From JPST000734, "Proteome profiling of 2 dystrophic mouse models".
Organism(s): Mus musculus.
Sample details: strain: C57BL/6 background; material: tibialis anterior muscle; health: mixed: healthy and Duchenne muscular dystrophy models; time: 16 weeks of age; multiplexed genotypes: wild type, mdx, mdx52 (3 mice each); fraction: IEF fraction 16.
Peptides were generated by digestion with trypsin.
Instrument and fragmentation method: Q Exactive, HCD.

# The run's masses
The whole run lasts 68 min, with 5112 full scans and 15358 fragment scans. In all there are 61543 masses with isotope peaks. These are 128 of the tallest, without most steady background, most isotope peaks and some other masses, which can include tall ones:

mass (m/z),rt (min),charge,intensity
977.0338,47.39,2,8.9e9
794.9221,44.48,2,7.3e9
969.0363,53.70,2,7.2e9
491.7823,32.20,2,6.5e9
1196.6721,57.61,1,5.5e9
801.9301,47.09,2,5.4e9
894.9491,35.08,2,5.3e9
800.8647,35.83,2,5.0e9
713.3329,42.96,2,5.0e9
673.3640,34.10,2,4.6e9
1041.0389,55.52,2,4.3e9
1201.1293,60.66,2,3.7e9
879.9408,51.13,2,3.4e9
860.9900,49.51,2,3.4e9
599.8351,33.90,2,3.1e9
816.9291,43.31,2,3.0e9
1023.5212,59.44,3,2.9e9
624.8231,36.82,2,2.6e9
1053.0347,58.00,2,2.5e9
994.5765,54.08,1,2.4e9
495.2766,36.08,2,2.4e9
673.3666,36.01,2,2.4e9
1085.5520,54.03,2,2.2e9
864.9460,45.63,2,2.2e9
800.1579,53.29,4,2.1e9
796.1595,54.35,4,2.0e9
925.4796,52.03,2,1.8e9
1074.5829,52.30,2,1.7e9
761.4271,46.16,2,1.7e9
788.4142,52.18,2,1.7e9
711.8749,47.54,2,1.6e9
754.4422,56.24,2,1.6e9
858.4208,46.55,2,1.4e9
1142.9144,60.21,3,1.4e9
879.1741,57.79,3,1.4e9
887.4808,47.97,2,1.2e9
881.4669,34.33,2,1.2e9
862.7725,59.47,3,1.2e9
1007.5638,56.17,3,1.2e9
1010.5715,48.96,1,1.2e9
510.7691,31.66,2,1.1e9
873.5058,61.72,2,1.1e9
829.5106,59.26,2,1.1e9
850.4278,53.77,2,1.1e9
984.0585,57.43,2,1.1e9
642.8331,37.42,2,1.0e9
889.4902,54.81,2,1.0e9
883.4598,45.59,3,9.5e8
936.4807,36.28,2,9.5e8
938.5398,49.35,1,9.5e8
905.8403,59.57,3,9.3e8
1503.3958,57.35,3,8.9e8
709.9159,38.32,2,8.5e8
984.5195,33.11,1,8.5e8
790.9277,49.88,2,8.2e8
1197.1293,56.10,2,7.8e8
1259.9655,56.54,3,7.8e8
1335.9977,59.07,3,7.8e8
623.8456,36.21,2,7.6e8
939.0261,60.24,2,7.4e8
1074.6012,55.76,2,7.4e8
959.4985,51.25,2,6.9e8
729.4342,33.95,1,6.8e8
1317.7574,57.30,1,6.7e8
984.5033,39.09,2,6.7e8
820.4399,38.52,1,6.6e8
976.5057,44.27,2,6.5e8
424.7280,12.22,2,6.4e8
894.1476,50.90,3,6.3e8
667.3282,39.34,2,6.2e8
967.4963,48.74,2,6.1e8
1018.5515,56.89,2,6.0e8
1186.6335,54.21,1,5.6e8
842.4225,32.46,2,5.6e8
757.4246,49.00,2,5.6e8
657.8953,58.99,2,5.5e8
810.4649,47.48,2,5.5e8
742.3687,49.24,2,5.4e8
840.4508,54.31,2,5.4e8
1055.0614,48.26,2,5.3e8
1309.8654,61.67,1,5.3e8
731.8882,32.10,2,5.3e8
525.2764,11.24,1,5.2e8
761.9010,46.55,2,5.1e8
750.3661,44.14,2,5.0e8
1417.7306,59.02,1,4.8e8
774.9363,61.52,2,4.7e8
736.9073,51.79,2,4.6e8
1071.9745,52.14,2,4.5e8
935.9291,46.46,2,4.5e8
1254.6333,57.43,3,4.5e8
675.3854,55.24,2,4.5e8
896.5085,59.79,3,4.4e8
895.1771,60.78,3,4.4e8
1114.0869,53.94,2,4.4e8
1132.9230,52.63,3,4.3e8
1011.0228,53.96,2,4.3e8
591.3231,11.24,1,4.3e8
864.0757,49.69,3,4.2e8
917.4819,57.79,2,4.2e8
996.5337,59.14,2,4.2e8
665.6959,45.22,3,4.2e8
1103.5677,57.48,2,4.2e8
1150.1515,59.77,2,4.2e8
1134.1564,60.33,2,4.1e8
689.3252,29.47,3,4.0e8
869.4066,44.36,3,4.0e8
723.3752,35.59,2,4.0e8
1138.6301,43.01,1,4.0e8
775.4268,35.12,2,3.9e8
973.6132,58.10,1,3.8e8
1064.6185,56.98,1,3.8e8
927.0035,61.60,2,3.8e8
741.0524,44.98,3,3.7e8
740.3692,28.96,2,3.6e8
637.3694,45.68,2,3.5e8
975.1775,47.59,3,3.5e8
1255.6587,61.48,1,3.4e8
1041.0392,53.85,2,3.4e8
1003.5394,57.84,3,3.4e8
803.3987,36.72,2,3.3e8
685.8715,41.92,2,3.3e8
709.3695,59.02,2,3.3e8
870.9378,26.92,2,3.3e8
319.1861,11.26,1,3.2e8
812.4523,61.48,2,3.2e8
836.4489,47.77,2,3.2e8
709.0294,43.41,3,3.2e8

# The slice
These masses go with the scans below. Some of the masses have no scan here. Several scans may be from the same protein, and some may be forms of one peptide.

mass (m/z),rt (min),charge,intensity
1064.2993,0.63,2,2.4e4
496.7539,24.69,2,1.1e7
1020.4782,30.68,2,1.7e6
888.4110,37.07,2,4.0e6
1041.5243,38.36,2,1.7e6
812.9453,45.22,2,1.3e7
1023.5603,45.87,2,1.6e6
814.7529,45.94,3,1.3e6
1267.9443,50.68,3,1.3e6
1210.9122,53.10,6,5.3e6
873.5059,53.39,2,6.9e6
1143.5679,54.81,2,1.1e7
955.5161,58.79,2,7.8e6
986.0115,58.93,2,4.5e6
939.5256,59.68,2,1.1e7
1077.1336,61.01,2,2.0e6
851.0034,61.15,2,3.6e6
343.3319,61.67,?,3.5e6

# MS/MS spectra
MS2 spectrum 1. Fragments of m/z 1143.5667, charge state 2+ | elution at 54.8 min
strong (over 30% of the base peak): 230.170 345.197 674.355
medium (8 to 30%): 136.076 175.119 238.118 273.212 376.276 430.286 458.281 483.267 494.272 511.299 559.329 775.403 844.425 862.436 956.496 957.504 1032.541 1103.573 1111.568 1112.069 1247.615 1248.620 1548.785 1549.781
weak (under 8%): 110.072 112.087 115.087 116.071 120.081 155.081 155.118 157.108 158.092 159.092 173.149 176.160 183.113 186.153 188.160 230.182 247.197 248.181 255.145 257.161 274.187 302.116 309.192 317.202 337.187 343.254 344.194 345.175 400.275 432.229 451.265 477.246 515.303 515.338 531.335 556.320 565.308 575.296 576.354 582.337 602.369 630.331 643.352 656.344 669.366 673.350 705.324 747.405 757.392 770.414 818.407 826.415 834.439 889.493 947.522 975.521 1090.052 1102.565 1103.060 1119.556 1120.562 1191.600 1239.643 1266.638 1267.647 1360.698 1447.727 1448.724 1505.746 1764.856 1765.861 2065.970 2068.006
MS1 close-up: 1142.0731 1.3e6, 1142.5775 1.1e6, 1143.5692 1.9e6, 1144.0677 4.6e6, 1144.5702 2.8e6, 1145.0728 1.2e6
Labelled peaks: 175.12: y1, 274.19: y2, 575.30: y5, 345.20: b1, 458.28: b2, 559.33: b3, 674.36: b4, 775.40: b5, 862.44: b6, 975.52: b7, 1032.54: b8, 1103.57: b9, 1266.64: b10, 157.11: y1-H2O, 158.09: y1-NH3, 257.16: y2-NH3, 511.30: y5-CH4SO, 582.34: y6-CH4SO, 669.37: y7-CH4SO, 770.41: y8-CH4SO, 956.50: y9-CH4SO, 1119.56: y10-CH4SO, 1247.62: y12-CH4SO, 1360.70: y13-CH4SO, 1447.73: y14-CH4SO, 1548.79: y15-CH4SO, 1764.86: y17-CH4SO, 656.34: b4-H2O, 757.39: b5-H2O, 844.43: b6-H2O, 957.50: b7-H2O, 1248.62: b10-H2O, 317.20: a1, 430.29: a2, 531.34: a3, 747.41: a5, 834.44: a6, 947.52: a7, 1111.57: precursor-CH4SO++, 155.08: internal PG, 302.12: internal PGM(ox), 112.09: R-NH3 immonium, 136.08: Y immonium, 159.09: W immonium, 230.17: whole tag, 1112.07: precursor-CH4SO++ 13C, 1267.65: b10 13C, 1448.72: y14-CH4SO 13C, 1549.78: y15-CH4SO 13C, 1765.86: y17-CH4SO 13C
Possible identities: {"(tmt)-DITDTSIGAYWTSAPGM(ox)VR": "95%"}
Source protein: Collagen alpha-1(XII) chain (Col12a1, Q60847)

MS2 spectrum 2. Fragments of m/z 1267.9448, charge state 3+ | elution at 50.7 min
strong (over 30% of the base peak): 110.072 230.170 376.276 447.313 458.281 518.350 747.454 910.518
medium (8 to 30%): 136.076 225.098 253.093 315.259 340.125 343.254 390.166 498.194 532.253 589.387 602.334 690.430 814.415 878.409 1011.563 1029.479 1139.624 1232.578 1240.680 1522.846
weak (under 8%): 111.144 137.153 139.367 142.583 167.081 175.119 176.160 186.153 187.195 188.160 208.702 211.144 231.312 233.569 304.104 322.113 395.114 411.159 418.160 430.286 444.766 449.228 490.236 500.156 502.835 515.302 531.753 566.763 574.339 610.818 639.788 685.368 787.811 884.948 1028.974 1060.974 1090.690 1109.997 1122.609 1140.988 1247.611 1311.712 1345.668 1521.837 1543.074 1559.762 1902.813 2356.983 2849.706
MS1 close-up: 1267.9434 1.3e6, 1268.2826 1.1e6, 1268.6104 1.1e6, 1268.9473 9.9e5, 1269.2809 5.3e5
Labelled peaks: 376.28: y1, 447.31: y2, 518.35: y3, 589.39: y4, 690.43: y5, 747.45: y6, 910.52: y7, 1011.56: y8, 1139.62: y9, 1240.68: y10, 1311.71: y11, 1521.84: y13, 343.25: b1, 458.28: b2, 515.30: b3, 602.33: b4, 878.41: b6, 1060.97: b18++, 1140.99: b19++, 685.37: b5-CH4SO, 814.42: b6-CH4SO, 1232.58: b10-CH4SO, 1345.67: b11-CH4SO, 1559.76: b13-CH4SO, 315.26: a1, 430.29: a2, 574.34: a4, 211.14: internal PL, 225.10: internal SH, 253.09: internal HD, 322.11: internal SHD-H2O, 340.13: internal SHD, 411.16: internal ASHD, 500.16: internal SHDC(cam), 110.07: H immonium, 136.08: Y immonium, 230.17: whole tag, 1522.85: y13 13C
Possible identities: {"(tmt)-LDGSM(ox)ETTSEIVDSASHDC(cam)PLATQTYGTAAAK(tmt)": "99%"}
Source protein: WD repeat domain phosphoinositide-interacting protein 2 (Wipi2, Q80W47)

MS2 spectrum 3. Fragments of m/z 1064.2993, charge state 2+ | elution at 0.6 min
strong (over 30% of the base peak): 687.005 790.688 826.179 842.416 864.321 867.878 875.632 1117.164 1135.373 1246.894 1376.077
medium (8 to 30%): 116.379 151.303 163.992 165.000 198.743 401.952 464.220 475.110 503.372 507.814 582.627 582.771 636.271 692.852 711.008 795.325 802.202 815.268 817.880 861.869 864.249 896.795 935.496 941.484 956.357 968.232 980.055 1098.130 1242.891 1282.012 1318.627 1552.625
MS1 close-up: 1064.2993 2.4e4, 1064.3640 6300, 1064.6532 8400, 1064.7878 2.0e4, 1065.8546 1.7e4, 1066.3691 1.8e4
Labelled peaks: none made
Possible identities: unknown

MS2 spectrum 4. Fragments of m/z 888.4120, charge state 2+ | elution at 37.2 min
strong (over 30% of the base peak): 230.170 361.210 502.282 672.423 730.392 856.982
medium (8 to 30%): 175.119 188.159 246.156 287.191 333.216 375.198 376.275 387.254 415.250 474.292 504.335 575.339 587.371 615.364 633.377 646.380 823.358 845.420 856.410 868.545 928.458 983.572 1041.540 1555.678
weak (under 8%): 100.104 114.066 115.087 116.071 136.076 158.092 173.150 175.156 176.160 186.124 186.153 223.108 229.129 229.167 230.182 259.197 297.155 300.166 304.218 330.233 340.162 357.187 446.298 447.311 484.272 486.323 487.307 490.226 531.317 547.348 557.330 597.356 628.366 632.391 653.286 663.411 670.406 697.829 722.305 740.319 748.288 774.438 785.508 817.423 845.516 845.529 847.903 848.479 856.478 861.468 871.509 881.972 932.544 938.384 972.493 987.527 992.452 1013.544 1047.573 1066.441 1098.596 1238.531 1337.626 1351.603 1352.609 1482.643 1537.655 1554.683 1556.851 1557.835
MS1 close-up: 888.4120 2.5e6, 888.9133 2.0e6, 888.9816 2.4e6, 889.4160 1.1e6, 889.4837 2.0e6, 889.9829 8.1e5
Labelled peaks: 175.12: y1, 246.16: y2, 375.20: y3, 490.23: y4, 653.29: y5, 740.32: y6, 361.21: b1, 474.29: b2, 575.34: b3, 646.38: b4, 774.44: b5, 158.09: y1-NH3, 229.13: y2-NH3, 357.19: y3-H2O, 722.31: y6-H2O, 823.36: y7-CH4SO, 938.38: y8-CH4SO, 1066.44: y9-CH4SO, 1238.53: y11-CH4SO, 1351.60: y12-CH4SO, 557.33: b3-H2O, 628.37: b4-H2O, 1337.63: b10-CH4SO, 333.22: a1, 446.30: a2, 547.35: a3, 856.41: precursor-CH4SO++, 136.08: Y immonium, 230.17: whole tag, 1352.61: y12-CH4SO 13C
Possible identities: {"(tmt)-MLTAQDM(ox)SYDEAR": "99%"}
Source protein: Spectrin beta chain, non-erythrocytic 1 (Sptbn1, Q62261)

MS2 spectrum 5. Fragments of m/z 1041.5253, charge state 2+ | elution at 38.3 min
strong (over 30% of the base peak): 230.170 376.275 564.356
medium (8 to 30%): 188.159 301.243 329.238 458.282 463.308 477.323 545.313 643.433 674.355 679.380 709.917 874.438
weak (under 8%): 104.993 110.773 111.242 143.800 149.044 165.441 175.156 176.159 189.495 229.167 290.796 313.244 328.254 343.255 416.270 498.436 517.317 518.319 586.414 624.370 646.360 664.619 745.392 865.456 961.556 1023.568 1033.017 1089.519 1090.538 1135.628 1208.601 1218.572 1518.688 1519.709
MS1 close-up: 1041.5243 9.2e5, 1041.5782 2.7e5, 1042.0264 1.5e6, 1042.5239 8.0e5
Labelled peaks: 376.28: y1, 463.31: y2, 564.36: y3, 679.38: y4, 865.46: y5, 1208.60: y8, 329.24: b1, 416.27: b2, 545.31: b3, 674.36: b4, 745.39: b5, 874.44: b6, 1089.52: b8, 1518.69: b11, 1519.71: y11-H2O, 301.24: a1, 517.32: a3, 646.36: a4, 1033.02: precursor-NH3++, 230.17: whole tag
Possible identities: {"(tmt)-VSEEAESQQWDTSK(tmt)": "99%"}
Source protein: Spectrin beta chain, non-erythrocytic 1 (Sptbn1, Q62261)

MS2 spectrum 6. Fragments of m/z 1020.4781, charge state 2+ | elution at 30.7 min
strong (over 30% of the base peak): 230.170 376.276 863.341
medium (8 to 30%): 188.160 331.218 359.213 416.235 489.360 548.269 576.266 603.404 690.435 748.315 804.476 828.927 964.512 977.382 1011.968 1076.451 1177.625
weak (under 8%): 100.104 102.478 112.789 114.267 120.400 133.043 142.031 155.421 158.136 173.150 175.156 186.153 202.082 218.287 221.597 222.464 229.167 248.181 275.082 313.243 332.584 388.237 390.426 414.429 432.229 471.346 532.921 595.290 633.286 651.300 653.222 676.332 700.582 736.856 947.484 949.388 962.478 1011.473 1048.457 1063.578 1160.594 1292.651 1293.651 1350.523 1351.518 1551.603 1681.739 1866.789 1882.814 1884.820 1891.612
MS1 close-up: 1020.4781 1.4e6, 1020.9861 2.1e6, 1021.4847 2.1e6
Labelled peaks: 376.28: y1, 489.36: y2, 603.40: y3, 690.44: y4, 804.48: y5, 964.51: y6, 1063.58: y7, 1177.63: y8, 1292.65: y9, 1681.74: y13, 359.21: b1, 416.24: b2, 576.27: b3, 633.29: b4, 748.32: b5, 863.34: b6, 977.38: b7, 1076.45: b8, 1350.52: b10, 1551.60: b12, 471.35: y2-H2O, 947.48: y6-NH3, 1160.59: y8-NH3, 331.22: a1, 388.24: a2, 548.27: a3, 949.39: a7, 1048.46: a8, 1011.47: precursor-H2O++, 1011.97: precursor-NH3++, 202.08: internal NS, 275.08: internal C(cam)N, 133.04: C(cam) immonium, 230.17: whole tag, 1293.65: y9 13C, 1351.52: b10 13C
Possible identities: {"(tmt)-EGC(cam)GDDNVC(cam)NSNLK(tmt)": "99%"}
Source protein: Integrin alpha-6 (Itga6, Q61739)

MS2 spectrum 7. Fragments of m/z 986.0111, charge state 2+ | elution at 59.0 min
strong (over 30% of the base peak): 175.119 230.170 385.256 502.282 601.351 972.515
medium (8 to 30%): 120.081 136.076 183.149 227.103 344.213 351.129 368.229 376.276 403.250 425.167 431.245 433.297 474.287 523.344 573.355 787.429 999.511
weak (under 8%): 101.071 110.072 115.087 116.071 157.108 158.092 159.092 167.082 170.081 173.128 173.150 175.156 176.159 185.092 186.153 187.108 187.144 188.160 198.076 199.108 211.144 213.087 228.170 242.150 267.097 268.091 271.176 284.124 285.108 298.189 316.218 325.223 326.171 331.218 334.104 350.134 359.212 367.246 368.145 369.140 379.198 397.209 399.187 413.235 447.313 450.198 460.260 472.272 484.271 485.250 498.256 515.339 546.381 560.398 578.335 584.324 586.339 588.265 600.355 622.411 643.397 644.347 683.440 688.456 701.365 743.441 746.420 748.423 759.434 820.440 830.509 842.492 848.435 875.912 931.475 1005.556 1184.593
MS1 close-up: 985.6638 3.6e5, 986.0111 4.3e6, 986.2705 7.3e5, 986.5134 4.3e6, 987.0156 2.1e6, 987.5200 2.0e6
Labelled peaks: 175.12: y1, 385.26: y3, 746.42: y6, 972.52: y8, 1184.59: y10, 344.21: b1, 431.25: b2, 502.28: b3, 601.35: b4, 787.43: b5, 999.51: b7, 157.11: y1-H2O, 158.09: y1-NH3, 271.18: y2-NH3, 367.25: y3-H2O, 368.23: y3-NH3, 413.24: b2-H2O, 484.27: b3-H2O, 485.25: b3-NH3, 584.32: b4-NH3, 316.22: a1, 403.25: a2, 474.29: a3, 573.36: a4, 759.43: a5, 183.15: internal PL-CO, 185.09: internal PD-CO, 199.11: internal PE-CO, 211.14: internal PL, 213.09: internal PD, 227.10: internal PE, 326.17: internal PEV, 588.27: internal PEVFD, 120.08: F immonium, 159.09: W immonium, 230.17: whole tag
Possible identities: {"(tmt)-NSAVWPDPEVFDPLR": "99%"}
Source protein: Cytochrome P450 4B1 (Cyp4b1, Q64462)

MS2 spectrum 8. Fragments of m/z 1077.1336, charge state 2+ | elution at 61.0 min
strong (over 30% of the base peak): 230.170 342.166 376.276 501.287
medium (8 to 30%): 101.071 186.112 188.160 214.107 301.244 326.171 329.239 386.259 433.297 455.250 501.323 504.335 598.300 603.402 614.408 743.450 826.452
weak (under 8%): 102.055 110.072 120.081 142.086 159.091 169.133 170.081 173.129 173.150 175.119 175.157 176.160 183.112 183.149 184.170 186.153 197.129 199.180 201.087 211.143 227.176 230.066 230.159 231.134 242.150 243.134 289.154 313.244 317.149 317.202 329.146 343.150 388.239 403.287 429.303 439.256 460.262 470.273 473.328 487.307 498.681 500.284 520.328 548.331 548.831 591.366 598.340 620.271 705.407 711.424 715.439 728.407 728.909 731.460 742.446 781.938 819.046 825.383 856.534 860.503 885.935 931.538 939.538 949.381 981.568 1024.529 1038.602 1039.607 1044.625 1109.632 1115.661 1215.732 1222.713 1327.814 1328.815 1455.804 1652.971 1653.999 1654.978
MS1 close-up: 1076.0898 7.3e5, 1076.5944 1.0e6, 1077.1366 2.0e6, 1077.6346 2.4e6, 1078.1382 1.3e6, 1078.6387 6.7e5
Labelled peaks: 376.28: y1, 504.34: y2, 603.40: y3, 731.46: y4, 860.50: y5, 931.54: y6, 1044.63: y7, 1115.66: y8, 1327.81: y10, 1652.97: y13, 329.24: b1, 386.26: b2, 501.29: b3, 598.34: b4, 711.42: b5, 826.45: b6, 939.54: b7, 1038.60: b8, 1109.63: b9, 1222.71: b10, 487.31: y2-NH3, 301.24: a1, 326.17: internal DPL, 329.15: internal AEQ, 439.26: internal PLDL, 101.07: Q immonium, 102.06: E immonium, 230.17: whole tag
Possible identities: {"(tmt)-VGDPLDLVALAEQVQK(tmt)": "99%"}
Source protein: Uncharacterized protein C1orf50 homolog (Q5EBG8)

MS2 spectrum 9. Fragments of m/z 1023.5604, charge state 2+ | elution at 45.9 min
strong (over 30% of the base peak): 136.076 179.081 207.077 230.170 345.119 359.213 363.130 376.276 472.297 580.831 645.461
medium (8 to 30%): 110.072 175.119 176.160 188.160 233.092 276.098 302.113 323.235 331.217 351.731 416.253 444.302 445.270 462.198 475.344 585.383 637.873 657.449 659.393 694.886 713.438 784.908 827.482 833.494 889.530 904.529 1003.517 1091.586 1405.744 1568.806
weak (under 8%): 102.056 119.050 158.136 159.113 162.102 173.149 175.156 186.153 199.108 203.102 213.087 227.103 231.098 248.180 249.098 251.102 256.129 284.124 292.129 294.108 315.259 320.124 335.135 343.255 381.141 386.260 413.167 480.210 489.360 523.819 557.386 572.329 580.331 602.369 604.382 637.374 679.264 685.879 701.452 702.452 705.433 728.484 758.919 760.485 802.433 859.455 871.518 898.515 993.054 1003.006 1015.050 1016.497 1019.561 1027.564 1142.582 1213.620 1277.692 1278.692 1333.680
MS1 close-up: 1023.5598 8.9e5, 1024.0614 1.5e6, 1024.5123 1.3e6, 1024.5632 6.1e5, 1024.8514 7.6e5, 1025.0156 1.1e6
Labelled peaks: 376.28: y1, 475.34: y2, 604.38: y3, 705.43: y4, 833.49: y6, 904.53: y7, 1019.56: y8, 1333.68: y11, 359.21: b1, 472.30: b2, 585.38: b3, 713.44: b4, 827.48: b5, 898.52: b6, 1027.56: b7, 1142.58: b8, 1213.62: b9, 331.22: a1, 444.30: a2, 557.39: a3, 1015.05: precursor-NH3++, 102.06: E immonium, 230.17: whole tag
Possible identities: {"(tmt)-ELIQNAEDAGATEVK(tmt)": "99%"}
Source protein: Sacsin (Sacs, Q9JLC8)

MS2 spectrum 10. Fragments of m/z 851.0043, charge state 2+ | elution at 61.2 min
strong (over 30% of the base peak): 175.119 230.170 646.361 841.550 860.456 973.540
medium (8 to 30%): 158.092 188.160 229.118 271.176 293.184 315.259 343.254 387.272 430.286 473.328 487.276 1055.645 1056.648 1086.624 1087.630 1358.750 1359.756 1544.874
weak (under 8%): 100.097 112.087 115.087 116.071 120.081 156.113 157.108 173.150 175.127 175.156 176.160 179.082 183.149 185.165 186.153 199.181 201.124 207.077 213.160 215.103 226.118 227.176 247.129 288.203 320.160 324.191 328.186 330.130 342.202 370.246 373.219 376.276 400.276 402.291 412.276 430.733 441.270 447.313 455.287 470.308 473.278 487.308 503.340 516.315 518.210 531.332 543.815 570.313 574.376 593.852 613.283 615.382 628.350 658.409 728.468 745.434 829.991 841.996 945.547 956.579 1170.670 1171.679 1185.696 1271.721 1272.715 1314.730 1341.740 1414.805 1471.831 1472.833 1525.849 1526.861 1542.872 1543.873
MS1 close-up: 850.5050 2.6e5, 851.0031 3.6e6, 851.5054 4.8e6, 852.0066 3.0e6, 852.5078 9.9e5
Labelled peaks: 175.12: y1, 288.20: y2, 387.27: y3, 516.32: y4, 615.38: y5, 728.47: y6, 841.55: y7, 956.58: y8, 1055.65: y9, 1170.67: y10, 1271.72: y11, 1358.75: y12, 343.25: b1, 430.29: b2, 531.33: b3, 646.36: b4, 745.43: b5, 860.46: b6, 973.54: b7, 1086.62: b8, 1185.70: b9, 1314.73: b10, 157.11: y1-H2O, 158.09: y1-NH3, 271.18: y2-NH3, 370.25: y3-NH3, 412.28: b2-H2O, 628.35: b4-H2O, 315.26: a1, 402.29: a2, 503.34: a3, 945.55: a7, 842.00: precursor-H2O++, 185.17: internal IV-CO, 199.18: internal LI-CO, 201.12: internal DL-CO, 213.16: internal IV, 215.10: internal DV, 227.18: internal LI, 229.12: internal DL, 328.19: internal VDL, 330.13: internal DVD, 342.20: internal DLI, 441.27: internal VDLI, 455.29: internal LIVE, 112.09: R-NH3 immonium, 230.17: whole tag, 1056.65: y9 13C, 1087.63: b8 13C, 1171.68: y10 13C, 1272.72: y11 13C, 1359.76: y12 13C
Possible identities: {"(tmt)-LSTDVDLIVEVLR": "99%"}
Source protein: La-related protein 4B (Larp4b, Q6A0A2)

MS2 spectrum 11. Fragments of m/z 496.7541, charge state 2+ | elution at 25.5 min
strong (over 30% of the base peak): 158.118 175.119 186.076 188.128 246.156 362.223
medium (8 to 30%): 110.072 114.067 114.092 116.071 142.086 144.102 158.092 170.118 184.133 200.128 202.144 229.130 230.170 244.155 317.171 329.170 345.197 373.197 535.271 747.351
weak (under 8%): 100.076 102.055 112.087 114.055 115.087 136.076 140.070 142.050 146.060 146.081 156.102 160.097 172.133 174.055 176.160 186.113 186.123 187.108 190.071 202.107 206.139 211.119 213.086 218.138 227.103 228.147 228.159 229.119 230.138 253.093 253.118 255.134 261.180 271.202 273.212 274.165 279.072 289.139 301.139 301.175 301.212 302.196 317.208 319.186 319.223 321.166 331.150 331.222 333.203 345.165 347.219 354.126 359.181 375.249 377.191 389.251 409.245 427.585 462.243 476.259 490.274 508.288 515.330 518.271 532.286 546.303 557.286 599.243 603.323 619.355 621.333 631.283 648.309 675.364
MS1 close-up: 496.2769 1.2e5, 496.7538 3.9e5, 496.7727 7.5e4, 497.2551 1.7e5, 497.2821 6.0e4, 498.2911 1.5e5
Labelled peaks: none made
Possible identities: unassigned

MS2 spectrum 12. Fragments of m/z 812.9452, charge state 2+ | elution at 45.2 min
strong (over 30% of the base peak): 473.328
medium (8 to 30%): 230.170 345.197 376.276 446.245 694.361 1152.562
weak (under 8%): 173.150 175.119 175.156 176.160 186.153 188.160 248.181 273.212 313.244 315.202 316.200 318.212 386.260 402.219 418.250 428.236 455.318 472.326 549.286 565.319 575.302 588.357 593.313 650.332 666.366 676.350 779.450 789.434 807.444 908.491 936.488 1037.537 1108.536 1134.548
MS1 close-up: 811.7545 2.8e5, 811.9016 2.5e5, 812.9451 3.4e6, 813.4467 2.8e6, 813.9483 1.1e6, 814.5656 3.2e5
Labelled peaks: 376.28: y1, 473.33: y2, 588.36: y3, 345.20: b1, 446.25: b2, 593.31: b3, 694.36: b4, 807.44: b5, 936.49: b6, 1037.54: b7, 1152.56: b8, 455.32: y2-H2O, 428.24: b2-H2O, 575.30: b3-H2O, 676.35: b4-H2O, 789.43: b5-H2O, 1134.55: b8-H2O, 418.25: a2, 565.32: a3, 666.37: a4, 779.45: a5, 908.49: a6, 230.17: whole tag
Possible identities: {"(tmt)-DTFTIETDPK(tmt)": "99%"}
Source protein: Cadherin-5 (Cdh5, P55284)

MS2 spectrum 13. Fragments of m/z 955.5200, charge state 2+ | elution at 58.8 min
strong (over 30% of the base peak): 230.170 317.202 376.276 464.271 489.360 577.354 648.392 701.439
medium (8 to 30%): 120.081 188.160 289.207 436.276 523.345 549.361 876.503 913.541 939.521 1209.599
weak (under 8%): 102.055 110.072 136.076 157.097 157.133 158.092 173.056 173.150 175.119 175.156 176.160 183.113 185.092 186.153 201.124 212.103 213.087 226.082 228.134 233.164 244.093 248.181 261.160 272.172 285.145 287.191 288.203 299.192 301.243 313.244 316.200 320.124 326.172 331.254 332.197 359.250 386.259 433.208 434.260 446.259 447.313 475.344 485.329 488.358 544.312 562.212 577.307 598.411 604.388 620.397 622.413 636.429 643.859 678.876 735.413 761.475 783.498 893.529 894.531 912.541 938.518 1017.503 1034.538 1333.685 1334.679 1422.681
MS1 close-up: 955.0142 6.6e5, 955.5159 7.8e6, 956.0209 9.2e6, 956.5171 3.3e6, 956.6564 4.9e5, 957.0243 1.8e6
Labelled peaks: 376.28: y1, 489.36: y2, 604.39: y3, 701.44: y4, 1034.54: y6, 1333.69: y9, 317.20: b1, 464.27: b2, 577.35: b3, 648.39: b4, 761.48: b5, 876.50: b6, 1209.60: b8, 359.25: y1-NH3, 1017.50: y6-NH3, 446.26: b2-H2O, 289.21: a1, 436.28: a2, 549.36: a3, 620.40: a4, 185.09: internal DP-CO, 213.09: internal DP, 233.16: internal FL-CO, 261.16: internal FL, 326.17: internal PDL, 332.20: internal FLA, 562.21: internal LDW(diox)D, 120.08: F immonium, 230.17: whole tag
Possible identities: {"(tmt)-SFLALDW(diox)DPDLK(tmt)": "90%"}
Source protein: Ubiquitin carboxyl-terminal hydrolase 15 (Usp15, Q8R5H1)

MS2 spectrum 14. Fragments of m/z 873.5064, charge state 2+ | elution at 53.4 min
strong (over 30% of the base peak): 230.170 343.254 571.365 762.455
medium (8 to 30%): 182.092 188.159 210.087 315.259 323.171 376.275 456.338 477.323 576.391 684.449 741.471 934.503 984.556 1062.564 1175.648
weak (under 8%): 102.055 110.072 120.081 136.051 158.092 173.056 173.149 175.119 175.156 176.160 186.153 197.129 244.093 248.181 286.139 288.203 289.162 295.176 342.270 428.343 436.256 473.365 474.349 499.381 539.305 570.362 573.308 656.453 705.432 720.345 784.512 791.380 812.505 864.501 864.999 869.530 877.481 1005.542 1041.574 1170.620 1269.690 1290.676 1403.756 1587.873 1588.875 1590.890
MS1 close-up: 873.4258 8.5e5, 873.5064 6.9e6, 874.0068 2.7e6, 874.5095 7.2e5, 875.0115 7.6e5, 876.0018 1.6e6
Labelled peaks: 376.28: y1, 477.32: y2, 576.39: y3, 705.43: y4, 762.46: y5, 877.48: y6, 934.50: y7, 1005.54: y8, 1062.56: y9, 1175.65: y10, 1290.68: y11, 1403.76: y12, 343.25: b1, 456.34: b2, 571.37: b3, 684.45: b4, 741.47: b5, 812.51: b6, 869.53: b7, 984.56: b8, 1041.57: b9, 1170.62: b10, 1269.69: b11, 315.26: a1, 428.34: a2, 656.45: a4, 784.51: a6, 864.50: precursor-H2O++, 865.00: precursor-NH3++, 173.06: internal GD, 244.09: internal AGD, 286.14: internal DLG, 102.06: E immonium, 230.17: whole tag
Possible identities: {"(tmt)-LLDLGAGDGEVTK(tmt)": "99%"}
Source protein: Protein-L-histidine N-pros-methyltransferase (Mettl9, Q9EPL4)

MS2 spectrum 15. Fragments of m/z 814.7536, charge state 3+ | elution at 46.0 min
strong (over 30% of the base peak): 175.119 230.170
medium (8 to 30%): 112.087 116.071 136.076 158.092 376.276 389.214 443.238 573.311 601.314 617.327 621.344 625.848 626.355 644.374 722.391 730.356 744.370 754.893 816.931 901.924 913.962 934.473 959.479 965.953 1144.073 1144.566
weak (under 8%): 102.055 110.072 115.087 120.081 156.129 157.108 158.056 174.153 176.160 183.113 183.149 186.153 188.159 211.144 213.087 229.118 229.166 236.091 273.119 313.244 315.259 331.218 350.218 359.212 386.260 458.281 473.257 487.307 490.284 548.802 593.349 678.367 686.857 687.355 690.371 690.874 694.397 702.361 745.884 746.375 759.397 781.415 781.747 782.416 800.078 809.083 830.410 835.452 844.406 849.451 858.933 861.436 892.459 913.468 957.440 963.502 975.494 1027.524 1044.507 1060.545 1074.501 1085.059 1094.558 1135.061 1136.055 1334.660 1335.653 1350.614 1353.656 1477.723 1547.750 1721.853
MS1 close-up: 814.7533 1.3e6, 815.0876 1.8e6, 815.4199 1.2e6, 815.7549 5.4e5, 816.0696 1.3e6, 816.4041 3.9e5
Labelled peaks: 175.12: y1, 389.21: y3, 617.33: y5, 746.38: y6, 625.85: y8++, 690.37: y9++, 754.89: y10++, 621.34: b2, 722.39: b3, 934.47: b5, 913.47: b10++, 1027.52: b12++, 157.11: y1-H2O, 158.09: y1-NH3, 273.12: y2-NH3, 745.88: y10-H2O++, 593.35: a2, 694.40: a3, 809.08: precursor-NH3+++, 975.49: internal PDEEFK(tmt), 102.06: E immonium, 112.09: R-NH3 immonium, 120.08: F immonium, 136.08: Y immonium, 230.17: whole tag, 913.96: b10++ 13C
Possible identities: {"(tmt)-YK(succ)TPDEEFK(tmt)EVEVDR": "90%"}
Source protein: Collagen alpha-1(XII) chain (Col12a1, Q60847)

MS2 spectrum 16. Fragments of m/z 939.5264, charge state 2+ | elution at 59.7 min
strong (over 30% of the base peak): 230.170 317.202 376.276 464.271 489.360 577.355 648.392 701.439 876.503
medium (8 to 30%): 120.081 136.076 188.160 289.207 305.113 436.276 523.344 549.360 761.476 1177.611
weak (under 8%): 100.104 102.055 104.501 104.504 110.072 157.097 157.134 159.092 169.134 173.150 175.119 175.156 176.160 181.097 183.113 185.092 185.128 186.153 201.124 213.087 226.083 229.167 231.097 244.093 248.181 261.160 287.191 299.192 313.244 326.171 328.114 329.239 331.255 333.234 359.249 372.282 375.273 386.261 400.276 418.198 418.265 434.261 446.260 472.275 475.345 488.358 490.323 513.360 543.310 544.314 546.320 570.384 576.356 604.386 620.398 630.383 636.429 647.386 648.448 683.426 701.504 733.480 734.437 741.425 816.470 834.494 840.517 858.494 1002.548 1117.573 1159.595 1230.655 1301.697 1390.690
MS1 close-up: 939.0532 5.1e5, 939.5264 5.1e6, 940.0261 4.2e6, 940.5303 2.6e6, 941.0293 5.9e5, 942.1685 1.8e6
Against scan 13, this peptide measures about 31.99 Da lighter. Shared peaks include that scan's b3, b4, b5, b6, y1, y2, y3 and y4. Moved by the same mass: that scan's b8 to 1177.61, y6 to 1002.55, y9 to 1301.70.
Labelled peaks: 376.28: y1, 489.36: y2, 604.39: y3, 701.44: y4, 816.47: y5, 1002.55: y6, 1117.57: y7, 1230.66: y8, 1301.70: y9, 317.20: b1, 464.27: b2, 577.36: b3, 648.39: b4, 761.48: b5, 876.50: b6, 1177.61: b8, 359.25: y1-NH3, 683.43: y4-H2O, 446.26: b2-H2O, 630.38: b4-H2O, 858.49: b6-H2O, 1159.60: b8-H2O, 289.21: a1, 436.28: a2, 549.36: a3, 620.40: a4, 733.48: a5, 157.13: internal LA-CO, 185.09: internal DP-CO, 185.13: internal LA, 213.09: internal DP, 261.16: internal FL, 326.17: internal PDL, 328.11: internal DPD, 120.08: F immonium, 159.09: W immonium, 230.17: whole tag
Possible identities: {"(tmt)-SFLALDWDPDLK(tmt)": "99%"}
Source protein: Ubiquitin carboxyl-terminal hydrolase 15 (Usp15, Q8R5H1)

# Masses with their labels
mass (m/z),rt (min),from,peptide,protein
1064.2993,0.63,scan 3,not assigned,-
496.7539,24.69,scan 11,not assigned,-
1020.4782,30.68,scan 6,(tmt)-EGC(cam)GDDNVC(cam)NSNLK(tmt),Itga6
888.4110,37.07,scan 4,(tmt)-MLTAQDM(ox)SYDEAR,Sptbn1
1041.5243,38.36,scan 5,(tmt)-VSEEAESQQWDTSK(tmt),Sptbn1
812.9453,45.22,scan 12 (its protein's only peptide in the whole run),(tmt)-DTFTIETDPK(tmt),Cdh5 (rests on one peptide)
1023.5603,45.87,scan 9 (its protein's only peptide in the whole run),(tmt)-ELIQNAEDAGATEVK(tmt),Sacs (rests on one peptide)
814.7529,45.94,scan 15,(tmt)-YK(succ)TPDEEFK(tmt)EVEVDR,Col12a1
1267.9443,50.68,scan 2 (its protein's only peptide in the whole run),(tmt)-LDGSM(ox)ETTSEIVDSASHDC(cam)PLATQTYGTAAAK(tmt),Wipi2 (rests on one peptide)
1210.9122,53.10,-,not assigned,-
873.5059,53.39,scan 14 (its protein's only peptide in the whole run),(tmt)-LLDLGAGDGEVTK(tmt),Mettl9 (rests on one peptide)
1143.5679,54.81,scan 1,(tmt)-DITDTSIGAYWTSAPGM(ox)VR,Col12a1
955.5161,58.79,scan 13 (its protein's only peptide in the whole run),(tmt)-SFLALDW(diox)DPDLK(tmt),Usp15 (rests on one peptide)
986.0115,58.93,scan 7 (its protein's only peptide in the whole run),(tmt)-NSAVWPDPEVFDPLR,Cyp4b1 (rests on one peptide)
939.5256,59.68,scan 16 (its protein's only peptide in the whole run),(tmt)-SFLALDWDPDLK(tmt),Usp15 (rests on one peptide)
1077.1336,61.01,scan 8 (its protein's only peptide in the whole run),(tmt)-VGDPLDLVALAEQVQK(tmt),Uncharacterized protein C1orf50 homolog (Q5EBG8) (rests on one peptide)
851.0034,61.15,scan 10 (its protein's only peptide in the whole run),(tmt)-LSTDVDLIVEVLR,Larp4b (rests on one peptide)
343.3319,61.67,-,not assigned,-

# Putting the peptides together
- Scans 1 and 15: 2 peptides of Collagen alpha-1(XII) chain (Col12a1, Q60847). These scans cover residues 915-933 and 1600-1614 of its 3120 residues.
- Scans 4 and 5: 2 peptides of Spectrin beta chain, non-erythrocytic 1 (Sptbn1, Q62261). These scans cover residues 1295-1307 and 2109-2122 of its 2363 residues.